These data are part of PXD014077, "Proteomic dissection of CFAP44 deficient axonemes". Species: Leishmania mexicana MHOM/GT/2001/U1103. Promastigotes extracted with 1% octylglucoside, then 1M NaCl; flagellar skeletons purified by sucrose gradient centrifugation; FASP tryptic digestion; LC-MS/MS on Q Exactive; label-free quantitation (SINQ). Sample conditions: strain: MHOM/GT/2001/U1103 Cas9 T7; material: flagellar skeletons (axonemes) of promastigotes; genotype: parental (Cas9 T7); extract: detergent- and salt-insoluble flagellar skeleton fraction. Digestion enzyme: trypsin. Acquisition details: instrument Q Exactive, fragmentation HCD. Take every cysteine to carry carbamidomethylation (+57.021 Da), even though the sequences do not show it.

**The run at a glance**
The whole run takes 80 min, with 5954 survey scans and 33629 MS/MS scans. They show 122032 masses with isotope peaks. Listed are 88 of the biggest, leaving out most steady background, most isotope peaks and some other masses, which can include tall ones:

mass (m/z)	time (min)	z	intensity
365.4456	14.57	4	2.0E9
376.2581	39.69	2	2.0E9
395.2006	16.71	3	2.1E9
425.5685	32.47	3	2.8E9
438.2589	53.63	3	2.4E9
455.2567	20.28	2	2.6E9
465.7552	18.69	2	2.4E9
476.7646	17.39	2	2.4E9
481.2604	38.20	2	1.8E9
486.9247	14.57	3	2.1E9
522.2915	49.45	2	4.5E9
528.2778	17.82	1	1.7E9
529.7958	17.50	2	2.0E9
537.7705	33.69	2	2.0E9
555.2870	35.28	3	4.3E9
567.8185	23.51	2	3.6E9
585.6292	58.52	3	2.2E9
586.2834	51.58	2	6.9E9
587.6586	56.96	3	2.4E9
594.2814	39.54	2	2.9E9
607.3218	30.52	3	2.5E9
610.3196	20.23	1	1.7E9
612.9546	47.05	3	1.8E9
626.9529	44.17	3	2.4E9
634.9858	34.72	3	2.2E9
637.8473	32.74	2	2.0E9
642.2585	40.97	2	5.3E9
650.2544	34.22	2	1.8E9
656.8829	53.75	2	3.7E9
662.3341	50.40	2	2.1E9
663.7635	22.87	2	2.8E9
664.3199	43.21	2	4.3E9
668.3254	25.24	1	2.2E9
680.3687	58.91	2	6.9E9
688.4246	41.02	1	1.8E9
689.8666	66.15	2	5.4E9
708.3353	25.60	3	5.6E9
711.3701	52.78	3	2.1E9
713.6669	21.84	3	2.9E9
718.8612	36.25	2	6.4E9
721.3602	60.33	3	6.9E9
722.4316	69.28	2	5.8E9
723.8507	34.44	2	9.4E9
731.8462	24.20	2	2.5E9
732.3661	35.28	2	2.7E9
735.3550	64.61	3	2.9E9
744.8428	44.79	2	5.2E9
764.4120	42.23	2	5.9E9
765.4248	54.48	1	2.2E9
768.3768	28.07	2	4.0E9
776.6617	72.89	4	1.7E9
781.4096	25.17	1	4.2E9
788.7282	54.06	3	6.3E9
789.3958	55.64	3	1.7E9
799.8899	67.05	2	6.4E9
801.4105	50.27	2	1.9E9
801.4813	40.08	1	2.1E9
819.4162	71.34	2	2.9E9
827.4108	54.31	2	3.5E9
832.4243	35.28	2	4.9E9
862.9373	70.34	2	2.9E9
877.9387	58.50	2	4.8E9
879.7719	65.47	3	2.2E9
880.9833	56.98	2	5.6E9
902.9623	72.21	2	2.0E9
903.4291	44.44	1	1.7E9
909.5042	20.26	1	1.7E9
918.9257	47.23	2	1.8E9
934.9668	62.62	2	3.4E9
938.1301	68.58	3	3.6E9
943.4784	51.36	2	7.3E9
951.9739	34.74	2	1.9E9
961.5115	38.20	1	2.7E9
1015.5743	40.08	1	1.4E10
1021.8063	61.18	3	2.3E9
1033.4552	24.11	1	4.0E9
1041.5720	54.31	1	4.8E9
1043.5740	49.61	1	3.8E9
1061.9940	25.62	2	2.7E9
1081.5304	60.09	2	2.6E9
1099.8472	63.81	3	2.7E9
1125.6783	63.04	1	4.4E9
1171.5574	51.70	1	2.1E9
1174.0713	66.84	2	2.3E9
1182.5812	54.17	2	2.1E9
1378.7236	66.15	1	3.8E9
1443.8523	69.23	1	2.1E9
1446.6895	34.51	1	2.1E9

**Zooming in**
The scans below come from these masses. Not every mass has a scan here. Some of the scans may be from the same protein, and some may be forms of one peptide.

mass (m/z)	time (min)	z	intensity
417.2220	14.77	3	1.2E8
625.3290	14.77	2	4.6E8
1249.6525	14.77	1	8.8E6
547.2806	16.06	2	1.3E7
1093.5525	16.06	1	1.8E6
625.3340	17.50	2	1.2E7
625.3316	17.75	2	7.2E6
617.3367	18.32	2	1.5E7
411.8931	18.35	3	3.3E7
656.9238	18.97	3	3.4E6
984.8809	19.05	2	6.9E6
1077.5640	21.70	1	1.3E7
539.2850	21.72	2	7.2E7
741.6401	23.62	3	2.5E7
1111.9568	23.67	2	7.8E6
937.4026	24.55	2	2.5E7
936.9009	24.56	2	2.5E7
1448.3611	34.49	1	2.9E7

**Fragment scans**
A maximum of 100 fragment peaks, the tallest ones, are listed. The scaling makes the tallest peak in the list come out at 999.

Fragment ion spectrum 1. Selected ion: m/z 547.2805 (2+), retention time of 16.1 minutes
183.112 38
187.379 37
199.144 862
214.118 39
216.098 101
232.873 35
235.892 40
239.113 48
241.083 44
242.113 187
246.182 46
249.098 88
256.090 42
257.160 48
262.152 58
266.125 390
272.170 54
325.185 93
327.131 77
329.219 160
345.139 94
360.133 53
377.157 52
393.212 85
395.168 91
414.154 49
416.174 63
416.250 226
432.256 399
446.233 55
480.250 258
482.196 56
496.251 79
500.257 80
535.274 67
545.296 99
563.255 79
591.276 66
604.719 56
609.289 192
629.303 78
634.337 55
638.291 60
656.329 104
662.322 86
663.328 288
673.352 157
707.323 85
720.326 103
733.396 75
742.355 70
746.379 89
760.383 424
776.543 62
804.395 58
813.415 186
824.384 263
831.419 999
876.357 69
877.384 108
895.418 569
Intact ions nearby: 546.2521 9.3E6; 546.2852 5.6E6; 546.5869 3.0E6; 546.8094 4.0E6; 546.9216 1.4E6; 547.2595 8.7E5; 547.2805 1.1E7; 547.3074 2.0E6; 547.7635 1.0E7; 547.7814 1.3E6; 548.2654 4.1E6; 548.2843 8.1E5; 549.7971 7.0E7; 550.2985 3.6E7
Peptide: VVASQESM[Oxidation]VK
Reliability: near certain, 99%
Source protein: Uncharacterized protein (LMXM_32_2440, E9B483)
Fragment matches: [(831.419, "y8-CH4SO"), (199.144, "b2"), (895.418, "y8"), (760.383, "y7-CH4SO"), (824.384, "y7"), (480.250, "y4"), (416.250, "y4-CH4SO"), (609.289, "y5"), (329.219, "y3-CH4SO"), (673.352, "y6-CH4SO"), (720.326, "y6-NH3"), (545.296, "y5-CH4SO"), (345.139, "int(SQE)"), (393.212, "y3"), (327.131, "int(SQE-H2O)"), (591.276, "y5-H2O"), (416.174, "int(ASQE)"), (246.182, "y2")]

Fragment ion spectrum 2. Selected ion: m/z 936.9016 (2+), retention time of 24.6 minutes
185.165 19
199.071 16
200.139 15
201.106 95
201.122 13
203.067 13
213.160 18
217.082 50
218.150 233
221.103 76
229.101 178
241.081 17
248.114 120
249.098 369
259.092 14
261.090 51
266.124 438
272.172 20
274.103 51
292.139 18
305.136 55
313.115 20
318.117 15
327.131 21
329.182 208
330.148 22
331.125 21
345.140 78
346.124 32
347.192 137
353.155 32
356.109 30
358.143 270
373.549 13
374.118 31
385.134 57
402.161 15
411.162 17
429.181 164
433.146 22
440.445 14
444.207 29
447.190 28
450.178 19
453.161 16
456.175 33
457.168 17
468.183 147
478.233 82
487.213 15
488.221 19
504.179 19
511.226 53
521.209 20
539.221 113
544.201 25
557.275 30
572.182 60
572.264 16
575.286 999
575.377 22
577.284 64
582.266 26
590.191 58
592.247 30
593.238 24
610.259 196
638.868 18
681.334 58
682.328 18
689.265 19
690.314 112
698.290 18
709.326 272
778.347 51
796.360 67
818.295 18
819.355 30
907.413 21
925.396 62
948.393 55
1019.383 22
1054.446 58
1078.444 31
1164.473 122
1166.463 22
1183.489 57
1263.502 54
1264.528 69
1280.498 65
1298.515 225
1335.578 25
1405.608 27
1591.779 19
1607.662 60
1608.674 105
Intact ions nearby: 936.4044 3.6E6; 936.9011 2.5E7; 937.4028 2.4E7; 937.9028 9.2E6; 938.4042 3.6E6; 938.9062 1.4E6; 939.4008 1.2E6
Peptide: HQSDAAVSEEEDPMEAK
Reliability: near certain, 99%
Source protein: Uncharacterized protein (LMXM_32_2440, E9B483)
Fragment matches: [(575.286, "y5"), (266.124, "b2"), (249.098, "b2-NH3"), (709.326, "b7"), (358.143, "int(PME)"), (218.150, "y2"), (1298.515, "b12"), (329.182, "y3-H2O"), (610.259, "b6"), (229.101, "int(PM)"), (429.181, "int(PMEA)"), (468.183, "b4"), (347.192, "y3"), (1164.473, "y10"), (248.114, "b2-H2O"), (539.221, "b5"), (690.314, "y6"), (1608.674, "y15 isotope"), (201.106, "int(PM-CO)"), (478.233, "y4"), (345.140, "int(SDAA)"), (796.360, "b8"), (1280.498, "b12-H2O"), (925.396, "b9"), (1607.662, "y15"), (1054.446, "b10"), (681.334, "a7"), (1183.489, "b11"), (948.393, "y8"), (511.226, "a5"), (274.103, "int(SDA)"), (261.090, "int(ME)"), (778.347, "b8-H2O"), (217.082, "int(SE)"), (353.155, "b3"), (346.124, "int(SEE)"), (374.118, "int(EED)"), (356.109, "int(EED-H2O)"), (819.355, "y7"), (557.275, "y5-H2O"), (592.247, "b11++"), (1405.608, "y13"), (582.266, "a6"), (593.238, "b6-NH3"), (1166.463, "b11-NH3"), (331.125, "int(QSD)"), (521.209, "b5-H2O"), (313.115, "int(QSD-H2O)"), (450.178, "b4-H2O"), (698.290, "b13++"), (241.081, "int(EE-H2O)"), (199.071, "int(SE-H2O)"), (200.139, "y2-H2O"), (402.161, "int(QSDA)"), (259.092, "int(EE)"), (203.067, "int(SD)"), (201.122, "y2-NH3")]

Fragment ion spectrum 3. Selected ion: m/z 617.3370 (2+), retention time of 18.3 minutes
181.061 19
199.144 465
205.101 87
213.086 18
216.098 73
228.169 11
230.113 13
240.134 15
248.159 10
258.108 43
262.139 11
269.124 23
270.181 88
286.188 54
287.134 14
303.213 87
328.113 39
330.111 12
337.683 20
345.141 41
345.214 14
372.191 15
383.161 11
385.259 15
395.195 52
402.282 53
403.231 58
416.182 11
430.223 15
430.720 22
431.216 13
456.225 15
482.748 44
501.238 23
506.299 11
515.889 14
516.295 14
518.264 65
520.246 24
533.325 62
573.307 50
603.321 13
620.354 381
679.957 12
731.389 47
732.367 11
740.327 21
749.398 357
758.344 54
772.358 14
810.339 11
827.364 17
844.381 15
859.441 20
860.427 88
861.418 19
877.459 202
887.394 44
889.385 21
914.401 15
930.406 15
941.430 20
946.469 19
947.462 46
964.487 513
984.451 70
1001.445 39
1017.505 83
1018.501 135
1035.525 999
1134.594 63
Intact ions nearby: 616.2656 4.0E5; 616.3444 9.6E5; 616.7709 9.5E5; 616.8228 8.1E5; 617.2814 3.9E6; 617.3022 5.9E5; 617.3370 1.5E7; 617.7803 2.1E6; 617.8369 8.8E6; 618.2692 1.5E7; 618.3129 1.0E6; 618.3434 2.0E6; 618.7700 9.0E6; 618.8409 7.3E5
Compared with scan 1, the neutral mass is about 140.11 Da heavier. Recurring here: scan 1's b2. Moved by the same mass: scan 1's y3 to 533.325 (y4 here), y4 to 620.354 (y5 here), y5 to 749.398 (y6 here), y7 to 964.487 (y8 here), y8 to 1035.525 (y9 here).
Peptide: VVASQESMVKR
Reliability: near certain, 99%
Source protein: Uncharacterized protein (LMXM_32_2440, E9B483)
Fragment matches: [(1035.525, "y9"), (964.487, "y8"), (199.144, "b2"), (620.354, "y5"), (749.398, "y6"), (877.459, "y7"), (1018.501, "y9-NH3"), (860.427, "y7-NH3"), (270.181, "b3"), (303.213, "y2"), (1017.505, "y9-H2O"), (216.098, "int(SQ)"), (518.264, "y9++"), (1134.594, "y10"), (533.325, "y4"), (286.188, "y2-NH3"), (402.282, "y3"), (731.389, "y6-H2O"), (947.462, "y8-NH3"), (482.748, "y8++"), (258.108, "int(QE)"), (345.141, "int(SQE)"), (269.124, "int(ASQ-H2O)"), (430.720, "y7-NH3++"), (859.441, "y7-H2O"), (946.469, "y8-H2O"), (430.223, "y7-H2O++"), (385.259, "y3-NH3"), (287.134, "int(ASQ)"), (516.295, "y4-NH3"), (230.113, "int(QE-CO)"), (732.367, "y6-NH3"), (228.169, "int(VK)")]
Likely interfering peptide: FSSSSGYGGGSSR (2+), giving y6 520.246, y8 740.327, y9 827.364, y10 914.401

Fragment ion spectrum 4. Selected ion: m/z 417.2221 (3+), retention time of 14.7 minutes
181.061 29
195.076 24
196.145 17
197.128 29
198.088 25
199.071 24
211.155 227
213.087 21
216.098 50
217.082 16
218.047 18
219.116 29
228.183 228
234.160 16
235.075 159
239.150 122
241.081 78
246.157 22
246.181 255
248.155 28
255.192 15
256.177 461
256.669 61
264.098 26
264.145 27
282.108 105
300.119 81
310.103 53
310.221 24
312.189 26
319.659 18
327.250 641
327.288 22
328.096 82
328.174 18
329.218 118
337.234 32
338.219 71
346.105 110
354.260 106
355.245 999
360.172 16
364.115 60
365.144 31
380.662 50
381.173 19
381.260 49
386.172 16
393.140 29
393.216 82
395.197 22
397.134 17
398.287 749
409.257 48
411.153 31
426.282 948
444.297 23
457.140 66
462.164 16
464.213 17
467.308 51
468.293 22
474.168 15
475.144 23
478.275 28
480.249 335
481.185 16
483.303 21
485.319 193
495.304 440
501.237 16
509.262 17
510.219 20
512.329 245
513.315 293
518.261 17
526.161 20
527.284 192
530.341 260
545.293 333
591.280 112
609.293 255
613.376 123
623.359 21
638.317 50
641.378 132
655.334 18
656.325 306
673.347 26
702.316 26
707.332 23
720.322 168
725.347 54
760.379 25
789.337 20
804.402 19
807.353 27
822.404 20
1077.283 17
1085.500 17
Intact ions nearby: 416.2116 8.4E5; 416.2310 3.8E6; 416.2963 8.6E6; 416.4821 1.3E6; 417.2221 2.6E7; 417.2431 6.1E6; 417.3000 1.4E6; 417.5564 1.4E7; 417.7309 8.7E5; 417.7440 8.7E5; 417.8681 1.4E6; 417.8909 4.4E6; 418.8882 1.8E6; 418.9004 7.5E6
Compared with scan 1, this peptide measures about 156.10 Da heavier. The peaks in common include that scan's y2, y3, y4 and y5. Moved by the same mass: scan 1's b2 to 355.245 (b3 here).
Peptide: RVVASQESM[Oxidation]VK
Reliability: near certain, 99%
Source protein: Uncharacterized protein (LMXM_32_2440, E9B483)
Fragment matches: [(355.245, "b3"), (426.282, "b4"), (398.287, "a4"), (327.250, "a3"), (256.177, "b2"), (495.304, "b5-H2O"), (480.249, "y4"), (545.293, "y5-CH4SO"), (513.315, "b5"), (609.293, "y5"), (246.181, "y2"), (228.183, "a2"), (485.319, "a5"), (720.322, "y6-NH3"), (235.075, "int(SM[Oxidation])"), (641.378, "b6"), (613.376, "a6"), (239.150, "b2-NH3"), (329.218, "y3-CH4SO"), (591.280, "y5-H2O"), (346.105, "int(ESM[Oxidation]-H2O)"), (393.216, "y3"), (338.219, "b3-NH3"), (364.115, "int(ESM[Oxidation])"), (216.098, "int(SQ)"), (409.257, "b4-NH3"), (337.234, "b3-H2O"), (248.155, "b5-H2O++"), (807.353, "y7-NH3"), (673.347, "y6-CH4SO"), (198.088, "int(SQ-H2O)"), (760.379, "y7-CH4SO"), (199.071, "int(ES-H2O)"), (623.359, "b6-H2O"), (217.082, "int(ES)"), (360.172, "y6-H2O++")]

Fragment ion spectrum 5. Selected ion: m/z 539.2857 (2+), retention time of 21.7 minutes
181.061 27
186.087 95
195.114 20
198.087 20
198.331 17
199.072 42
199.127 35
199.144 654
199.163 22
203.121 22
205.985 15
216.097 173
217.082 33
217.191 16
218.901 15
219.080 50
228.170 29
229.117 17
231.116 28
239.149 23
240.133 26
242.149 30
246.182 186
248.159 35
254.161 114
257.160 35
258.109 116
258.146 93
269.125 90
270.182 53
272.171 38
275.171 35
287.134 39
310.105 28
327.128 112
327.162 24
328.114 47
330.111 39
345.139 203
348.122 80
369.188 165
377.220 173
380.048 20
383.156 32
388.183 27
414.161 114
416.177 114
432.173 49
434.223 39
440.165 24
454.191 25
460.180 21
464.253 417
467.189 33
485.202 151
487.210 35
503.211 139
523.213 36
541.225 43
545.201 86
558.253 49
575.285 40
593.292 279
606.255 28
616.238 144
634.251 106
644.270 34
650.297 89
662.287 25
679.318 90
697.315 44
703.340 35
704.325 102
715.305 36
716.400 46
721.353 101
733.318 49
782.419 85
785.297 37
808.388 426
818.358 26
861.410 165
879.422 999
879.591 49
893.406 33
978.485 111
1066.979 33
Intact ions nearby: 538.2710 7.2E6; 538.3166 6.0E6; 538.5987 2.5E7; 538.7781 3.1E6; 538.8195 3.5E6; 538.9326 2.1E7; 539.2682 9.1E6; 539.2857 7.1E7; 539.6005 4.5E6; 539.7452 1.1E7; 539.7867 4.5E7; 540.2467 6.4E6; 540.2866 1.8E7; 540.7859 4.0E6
Compared with scan 1, this peptide measures about 15.99 Da lighter. Recurring here: scan 1's b2 and y2. Shifted by that mass: that scan's y3 to 377.220, y4 to 464.253, y5 to 593.292, y7 to 808.388, y8 to 879.422.
Peptide: VVASQESMVK
Reliability: near certain, 99%
Source protein: Uncharacterized protein (LMXM_32_2440, E9B483)
Fragment matches: [(879.422, "y8"), (199.144, "b2"), (808.388, "y7"), (464.253, "y4"), (593.292, "y5"), (345.139, "int(SQE)"), (246.182, "y2"), (216.097, "int(SQ)"), (377.220, "y3"), (861.410, "y8-H2O"), (258.109, "int(QE)"), (416.177, "int(ASQE)"), (327.128, "int(SQE-H2O)"), (978.485, "y9"), (704.325, "y6-NH3"), (721.353, "y6"), (258.146, "int(VAS)"), (269.125, "int(ASQ-H2O)"), (348.122, "int(ESM)"), (270.182, "b3"), (219.080, "int(SM)"), (432.173, "int(SQES)"), (199.072, "int(ES-H2O)"), (575.285, "y5-H2O"), (287.134, "int(ASQ)"), (330.111, "int(ESM-H2O)"), (703.340, "y6-H2O"), (217.082, "int(ES)"), (228.170, "y2-H2O"), (231.116, "int(MV)"), (240.133, "int(VAS-H2O)"), (203.121, "int(MV-CO)"), (198.087, "int(SQ-H2O)")]

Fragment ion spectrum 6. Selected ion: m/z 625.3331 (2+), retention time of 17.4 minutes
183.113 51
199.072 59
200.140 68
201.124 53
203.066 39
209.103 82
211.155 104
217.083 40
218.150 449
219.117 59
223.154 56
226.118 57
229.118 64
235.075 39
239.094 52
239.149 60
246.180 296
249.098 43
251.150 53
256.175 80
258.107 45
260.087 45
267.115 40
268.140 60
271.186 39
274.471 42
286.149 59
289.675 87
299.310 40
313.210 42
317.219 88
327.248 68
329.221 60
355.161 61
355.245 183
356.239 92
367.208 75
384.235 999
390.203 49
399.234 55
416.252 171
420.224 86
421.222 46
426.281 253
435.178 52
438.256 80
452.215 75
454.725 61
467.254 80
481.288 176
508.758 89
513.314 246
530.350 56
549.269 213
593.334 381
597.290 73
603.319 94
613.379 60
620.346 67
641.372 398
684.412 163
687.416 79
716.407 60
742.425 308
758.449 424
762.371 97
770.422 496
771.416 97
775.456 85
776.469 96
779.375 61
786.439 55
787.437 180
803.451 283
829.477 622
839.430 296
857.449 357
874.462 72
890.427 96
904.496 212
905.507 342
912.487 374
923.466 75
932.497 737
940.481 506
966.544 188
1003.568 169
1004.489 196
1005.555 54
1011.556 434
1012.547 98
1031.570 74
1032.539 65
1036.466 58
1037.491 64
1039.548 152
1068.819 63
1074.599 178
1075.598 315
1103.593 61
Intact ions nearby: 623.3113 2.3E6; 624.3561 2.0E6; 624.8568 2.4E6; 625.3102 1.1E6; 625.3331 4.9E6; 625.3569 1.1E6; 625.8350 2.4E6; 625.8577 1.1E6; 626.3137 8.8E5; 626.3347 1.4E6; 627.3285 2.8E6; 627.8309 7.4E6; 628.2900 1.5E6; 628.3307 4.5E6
The same neutral mass as scan 4, in a different charge state, but 3 min later. The peaks in common include that scan's b2, b3, b4, b5, b6 and y2.
Peptide: RVVASQESM[Oxidation]VK
Reliability: near certain, 99%
Source protein: Uncharacterized protein (LMXM_32_2440, E9B483)
Fragment matches: [(940.481, "b9-CH4SO"), (770.422, "b7"), (641.372, "b6"), (593.334, "p-CH4SO++"), (857.449, "b8"), (246.180, "y2"), (839.430, "b8-H2O"), (426.281, "b4"), (513.314, "b5"), (1004.489, "b9"), (355.245, "b3"), (416.252, "y4-CH4SO"), (1039.548, "b10-CH4SO"), (420.224, "b8-H2O++"), (256.175, "b2"), (327.248, "a3"), (613.379, "a6"), (239.149, "b2-NH3")]
Likely interfering peptide: RVQPPPQEVAK (2+), giving y2 218.150, y3 317.219, b3 384.235, b4 481.288, b7 803.451, b8 932.497

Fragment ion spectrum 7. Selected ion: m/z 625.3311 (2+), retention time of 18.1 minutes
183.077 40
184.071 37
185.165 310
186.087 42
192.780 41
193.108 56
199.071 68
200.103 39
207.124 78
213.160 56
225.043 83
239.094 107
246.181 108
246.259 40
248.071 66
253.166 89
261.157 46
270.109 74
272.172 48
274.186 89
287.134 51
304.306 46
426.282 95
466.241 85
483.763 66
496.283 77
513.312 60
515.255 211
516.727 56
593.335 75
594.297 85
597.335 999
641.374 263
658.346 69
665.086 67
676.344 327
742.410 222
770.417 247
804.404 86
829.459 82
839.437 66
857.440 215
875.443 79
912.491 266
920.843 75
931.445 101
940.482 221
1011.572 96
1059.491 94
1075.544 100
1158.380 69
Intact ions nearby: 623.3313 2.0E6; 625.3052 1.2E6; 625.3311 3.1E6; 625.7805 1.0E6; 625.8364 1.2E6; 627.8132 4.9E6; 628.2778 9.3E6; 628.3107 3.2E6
Same neutral mass as scan 4, in a different charge state, but 3 min later. The peaks in common include that scan's b4, b5, b6 and y2.
Peptide: RVVASQESM[Oxidation]VK
Reliability: near certain, 99%
Source protein: Uncharacterized protein (LMXM_32_2440, E9B483)
Fragment matches: [(641.374, "b6"), (770.417, "b7"), (940.482, "b9-CH4SO"), (857.440, "b8"), (246.181, "y2"), (1075.544, "y10-H2O"), (426.282, "b4"), (496.283, "b5-NH3"), (593.335, "p-CH4SO++"), (839.437, "b8-H2O"), (513.312, "b5")]

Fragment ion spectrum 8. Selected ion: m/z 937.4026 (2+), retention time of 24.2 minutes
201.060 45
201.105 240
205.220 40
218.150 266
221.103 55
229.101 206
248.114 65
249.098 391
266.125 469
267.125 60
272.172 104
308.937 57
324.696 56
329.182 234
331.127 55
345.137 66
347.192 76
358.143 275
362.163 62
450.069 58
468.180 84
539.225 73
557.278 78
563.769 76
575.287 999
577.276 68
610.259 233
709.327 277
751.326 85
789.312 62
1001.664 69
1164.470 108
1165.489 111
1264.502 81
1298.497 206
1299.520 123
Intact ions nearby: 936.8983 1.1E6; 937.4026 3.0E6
Peptide: HQSDAAVSEEEDPMEAK at M+1
Reliability: near certain, 99%
Source protein: Uncharacterized protein (LMXM_32_2440, E9B483)
Fragment matches: [(575.287, "y5"), (266.125, "b2"), (249.098, "b2-NH3"), (709.327, "b7"), (358.143, "int(PME)"), (218.150, "y2"), (201.105, "int(PM-CO)"), (329.182, "y3-H2O"), (610.259, "b6"), (229.101, "int(PM)"), (1164.470, "y10"), (468.180, "b4"), (557.278, "y5-H2O"), (347.192, "y3"), (539.225, "b5"), (248.114, "b2-H2O"), (331.127, "int(QSD)")]

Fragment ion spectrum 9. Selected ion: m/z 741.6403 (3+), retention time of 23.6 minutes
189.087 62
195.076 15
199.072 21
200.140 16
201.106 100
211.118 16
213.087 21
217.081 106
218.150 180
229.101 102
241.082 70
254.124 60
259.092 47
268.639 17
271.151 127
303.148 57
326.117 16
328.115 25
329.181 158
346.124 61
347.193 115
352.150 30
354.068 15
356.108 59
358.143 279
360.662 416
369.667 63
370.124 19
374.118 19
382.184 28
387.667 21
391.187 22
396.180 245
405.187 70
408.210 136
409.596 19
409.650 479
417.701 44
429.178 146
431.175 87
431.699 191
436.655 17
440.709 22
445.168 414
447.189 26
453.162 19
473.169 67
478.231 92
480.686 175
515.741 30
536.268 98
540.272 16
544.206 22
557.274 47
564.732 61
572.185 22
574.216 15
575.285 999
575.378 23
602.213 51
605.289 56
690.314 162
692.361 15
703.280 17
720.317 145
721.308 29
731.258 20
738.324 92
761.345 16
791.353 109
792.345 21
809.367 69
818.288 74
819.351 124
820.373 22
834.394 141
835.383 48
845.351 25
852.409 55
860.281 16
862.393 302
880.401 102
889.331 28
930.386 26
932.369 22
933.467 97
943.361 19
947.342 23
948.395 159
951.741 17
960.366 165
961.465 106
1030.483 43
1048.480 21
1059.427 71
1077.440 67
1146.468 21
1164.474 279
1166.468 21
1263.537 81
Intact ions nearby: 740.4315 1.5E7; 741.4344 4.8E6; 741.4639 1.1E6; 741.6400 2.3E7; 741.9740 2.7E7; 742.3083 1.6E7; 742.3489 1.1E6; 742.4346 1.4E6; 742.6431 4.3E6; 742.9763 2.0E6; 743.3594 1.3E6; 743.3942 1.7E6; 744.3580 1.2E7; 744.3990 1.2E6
Relative to scan 2, this peptide measures about 350.11 Da heavier. The peaks in common include that scan's y2, y3, y4, y5, y6, y7, y8 and y10. Shifted by that mass: scan 2's b4 to 818.288 (b6 here), b5 to 889.331 (b7 here), b6 to 960.366 (b8 here), b7 to 1059.427 (b9 here), b8 to 1146.468 (b10 here).
Peptide: NRHQS[Phospho]DAAVSEEEDPMEAK
Reliability: near certain, 99%
Source protein: Uncharacterized protein (LMXM_32_2440, E9B483)
Fragment matches: [(575.285, "y5"), (409.650, "b6++"), (360.662, "b6-H3PO4++"), (445.168, "b7++"), (862.393, "b8-H3PO4"), (358.143, "int(PME)"), (1164.474, "y10"), (396.180, "b7-H3PO4++"), (431.699, "b8-H3PO4++"), (218.150, "y2"), (480.686, "b8++"), (960.366, "b8"), (690.314, "y6"), (948.395, "y8"), (329.181, "y3-H2O"), (429.178, "int(PMEA)"), (720.317, "b6-H3PO4"), (408.210, "b3"), (271.151, "b2"), (819.351, "y7"), (347.193, "y3"), (791.353, "b7-H3PO4"), (961.465, "b9-H3PO4"), (217.081, "int(SE)"), (229.101, "int(PM)"), (201.106, "int(PM-CO)"), (536.268, "b4"), (478.231, "y4"), (1263.537, "y11"), (818.288, "b6"), (1059.427, "b9"), (241.082, "int(EE-H2O)"), (473.169, "int(EDPM)"), (1077.440, "y9"), (189.087, "int(SE-CO)"), (564.732, "b10-H2O++"), (346.124, "int(SEE)"), (254.124, "b2-NH3"), (356.108, "int(EED-H2O)"), (303.148, "b5-H3PO4++"), (605.289, "b5-H3PO4"), (557.274, "y5-H2O"), (259.092, "int(EE)"), (889.331, "b7"), (930.386, "y8-H2O"), (328.115, "int(SEE-H2O)"), (391.187, "b3-NH3"), (932.369, "a8"), (199.072, "int(SE-H2O)"), (213.087, "int(DP)"), (1146.468, "b10"), (1048.480, "b10-H3PO4"), (374.118, "int(EED)"), (268.639, "b4++"), (436.655, "b7-NH3++"), (200.140, "y2-H2O"), (354.068, "int(S[Phospho]DA)")]

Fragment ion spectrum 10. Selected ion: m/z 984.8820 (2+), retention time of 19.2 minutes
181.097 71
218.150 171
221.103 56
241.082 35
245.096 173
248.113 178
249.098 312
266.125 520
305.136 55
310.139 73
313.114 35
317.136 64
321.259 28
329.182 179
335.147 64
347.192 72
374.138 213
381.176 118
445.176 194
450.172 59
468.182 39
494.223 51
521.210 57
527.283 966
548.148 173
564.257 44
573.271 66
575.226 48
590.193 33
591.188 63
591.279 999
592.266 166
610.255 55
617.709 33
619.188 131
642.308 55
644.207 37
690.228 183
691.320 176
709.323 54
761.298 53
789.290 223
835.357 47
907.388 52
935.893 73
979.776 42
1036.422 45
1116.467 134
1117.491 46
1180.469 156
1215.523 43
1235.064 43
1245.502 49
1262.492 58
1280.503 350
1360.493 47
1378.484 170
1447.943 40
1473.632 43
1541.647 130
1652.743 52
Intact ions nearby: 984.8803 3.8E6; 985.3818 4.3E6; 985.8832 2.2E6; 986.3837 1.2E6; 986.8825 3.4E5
Compared with scan 2, this peptide measures about 95.96 Da heavier. The peaks in common include that scan's b2, y2 and y3.
Peptide: HQS[Phospho]DAAVSEEEDPM[Oxidation]EAK
Reliability: near certain, 98%
Source protein: Uncharacterized protein (LMXM_32_2440, E9B483)
Fragment matches: [(591.279, "y5"), (527.283, "y5-CH4SO"), (266.125, "b2"), (1280.503, "b12-H3PO4"), (249.098, "b2-NH3"), (789.290, "b7"), (374.138, "int(PM[Oxidation]E)"), (445.176, "int(PM[Oxidation]EA)"), (690.228, "b6"), (329.182, "y3-H2O"), (248.113, "b2-H2O"), (691.320, "b7-H3PO4"), (245.096, "int(PM[Oxidation])"), (548.148, "b4"), (218.150, "y2"), (1378.484, "b12"), (1180.469, "y10"), (1116.467, "y10-CH4SO"), (619.188, "b5"), (935.893, "p-H3PO4++"), (347.192, "y3"), (573.271, "y5-H2O"), (335.147, "b3-H3PO4"), (591.188, "a5"), (450.172, "b4-H3PO4"), (1262.492, "y11-NH3"), (521.210, "b5-H3PO4"), (642.308, "y6-CH4SO"), (761.298, "a7"), (907.388, "b9-H3PO4"), (494.223, "y4"), (835.357, "y7"), (1036.422, "b10-H3PO4")]

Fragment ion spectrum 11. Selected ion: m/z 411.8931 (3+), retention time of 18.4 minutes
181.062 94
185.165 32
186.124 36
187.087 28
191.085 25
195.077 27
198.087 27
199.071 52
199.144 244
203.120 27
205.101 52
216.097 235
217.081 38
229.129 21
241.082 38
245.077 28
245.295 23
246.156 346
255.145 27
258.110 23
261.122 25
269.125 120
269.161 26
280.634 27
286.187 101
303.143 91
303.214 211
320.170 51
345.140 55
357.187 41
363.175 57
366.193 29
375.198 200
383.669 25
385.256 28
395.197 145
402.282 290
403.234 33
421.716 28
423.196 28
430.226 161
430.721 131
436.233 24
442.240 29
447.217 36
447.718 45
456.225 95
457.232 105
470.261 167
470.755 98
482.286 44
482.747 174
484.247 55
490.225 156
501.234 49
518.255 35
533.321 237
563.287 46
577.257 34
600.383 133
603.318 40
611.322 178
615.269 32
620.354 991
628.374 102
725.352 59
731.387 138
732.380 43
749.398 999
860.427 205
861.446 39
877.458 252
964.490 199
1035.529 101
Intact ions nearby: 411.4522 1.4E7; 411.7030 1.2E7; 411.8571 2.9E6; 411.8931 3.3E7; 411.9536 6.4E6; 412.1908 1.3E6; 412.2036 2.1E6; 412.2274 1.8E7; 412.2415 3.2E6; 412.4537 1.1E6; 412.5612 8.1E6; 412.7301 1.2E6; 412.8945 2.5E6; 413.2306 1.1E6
Same neutral mass as scan 3, at another charge and at about the same time. Recurring here: scan 3's y3, y4, y5, y6, y7, y8, y8++ and y9.
Peptide: VVASQESMVKR
Reliability: near certain, 99%
Source protein: Uncharacterized protein (LMXM_32_2440, E9B483)
Fragment matches: [(749.398, "y6"), (620.354, "y5"), (402.282, "y3"), (877.458, "y7"), (199.144, "b2"), (533.321, "y4"), (216.097, "int(SQ)"), (303.214, "y2"), (860.427, "y7-NH3"), (375.198, "y6++"), (964.490, "y8"), (482.747, "y8++"), (430.226, "y7-H2O++"), (731.387, "y6-H2O"), (430.721, "y7-NH3++"), (286.187, "y2-NH3"), (1035.529, "y9"), (345.140, "int(SQE)"), (199.071, "int(ES-H2O)"), (732.380, "y6-NH3"), (217.081, "int(ES)"), (366.193, "y6-H2O++"), (385.256, "y3-NH3"), (198.087, "int(SQ-H2O)"), (258.110, "int(QE)")]

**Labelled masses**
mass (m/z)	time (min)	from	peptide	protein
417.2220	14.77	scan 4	RVVASQESM[Oxidation]VK	Uncharacterized protein (E9B483)
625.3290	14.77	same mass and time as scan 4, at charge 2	RVVASQESM[Oxidation]VK	Uncharacterized protein (E9B483)
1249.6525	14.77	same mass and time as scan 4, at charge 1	RVVASQESM[Oxidation]VK	Uncharacterized protein (E9B483)
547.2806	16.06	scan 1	VVASQESM[Oxidation]VK	Uncharacterized protein (E9B483)
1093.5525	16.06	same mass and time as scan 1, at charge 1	VVASQESM[Oxidation]VK	Uncharacterized protein (E9B483)
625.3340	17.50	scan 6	RVVASQESM[Oxidation]VK	Uncharacterized protein (E9B483)
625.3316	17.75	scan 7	RVVASQESM[Oxidation]VK	Uncharacterized protein (E9B483)
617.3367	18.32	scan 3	VVASQESMVKR	Uncharacterized protein (E9B483)
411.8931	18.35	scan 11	VVASQESMVKR	Uncharacterized protein (E9B483)
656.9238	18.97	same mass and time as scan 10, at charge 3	HQS[Phospho]DAAVSEEEDPM[Oxidation]EAK	Uncharacterized protein (E9B483)
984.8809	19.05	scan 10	HQS[Phospho]DAAVSEEEDPM[Oxidation]EAK	Uncharacterized protein (E9B483)
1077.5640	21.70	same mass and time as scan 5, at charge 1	VVASQESMVK	Uncharacterized protein (E9B483)
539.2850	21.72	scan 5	VVASQESMVK	Uncharacterized protein (E9B483)
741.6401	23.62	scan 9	NRHQS[Phospho]DAAVSEEEDPMEAK	Uncharacterized protein (E9B483)
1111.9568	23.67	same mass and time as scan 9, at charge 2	NRHQS[Phospho]DAAVSEEEDPMEAK	Uncharacterized protein (E9B483)
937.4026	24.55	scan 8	HQSDAAVSEEEDPMEAK at M+1	Uncharacterized protein (E9B483)
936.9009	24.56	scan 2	HQSDAAVSEEEDPMEAK	Uncharacterized protein (E9B483)
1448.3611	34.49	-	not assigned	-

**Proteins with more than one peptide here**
- Scans 1, 2, 3, 4, 5, 6, 7, 8, 9, 10 and 11: 5 peptides of Uncharacterized protein (LMXM_32_2440, E9B483). These scans cover residues 212-242 of its 502 residues.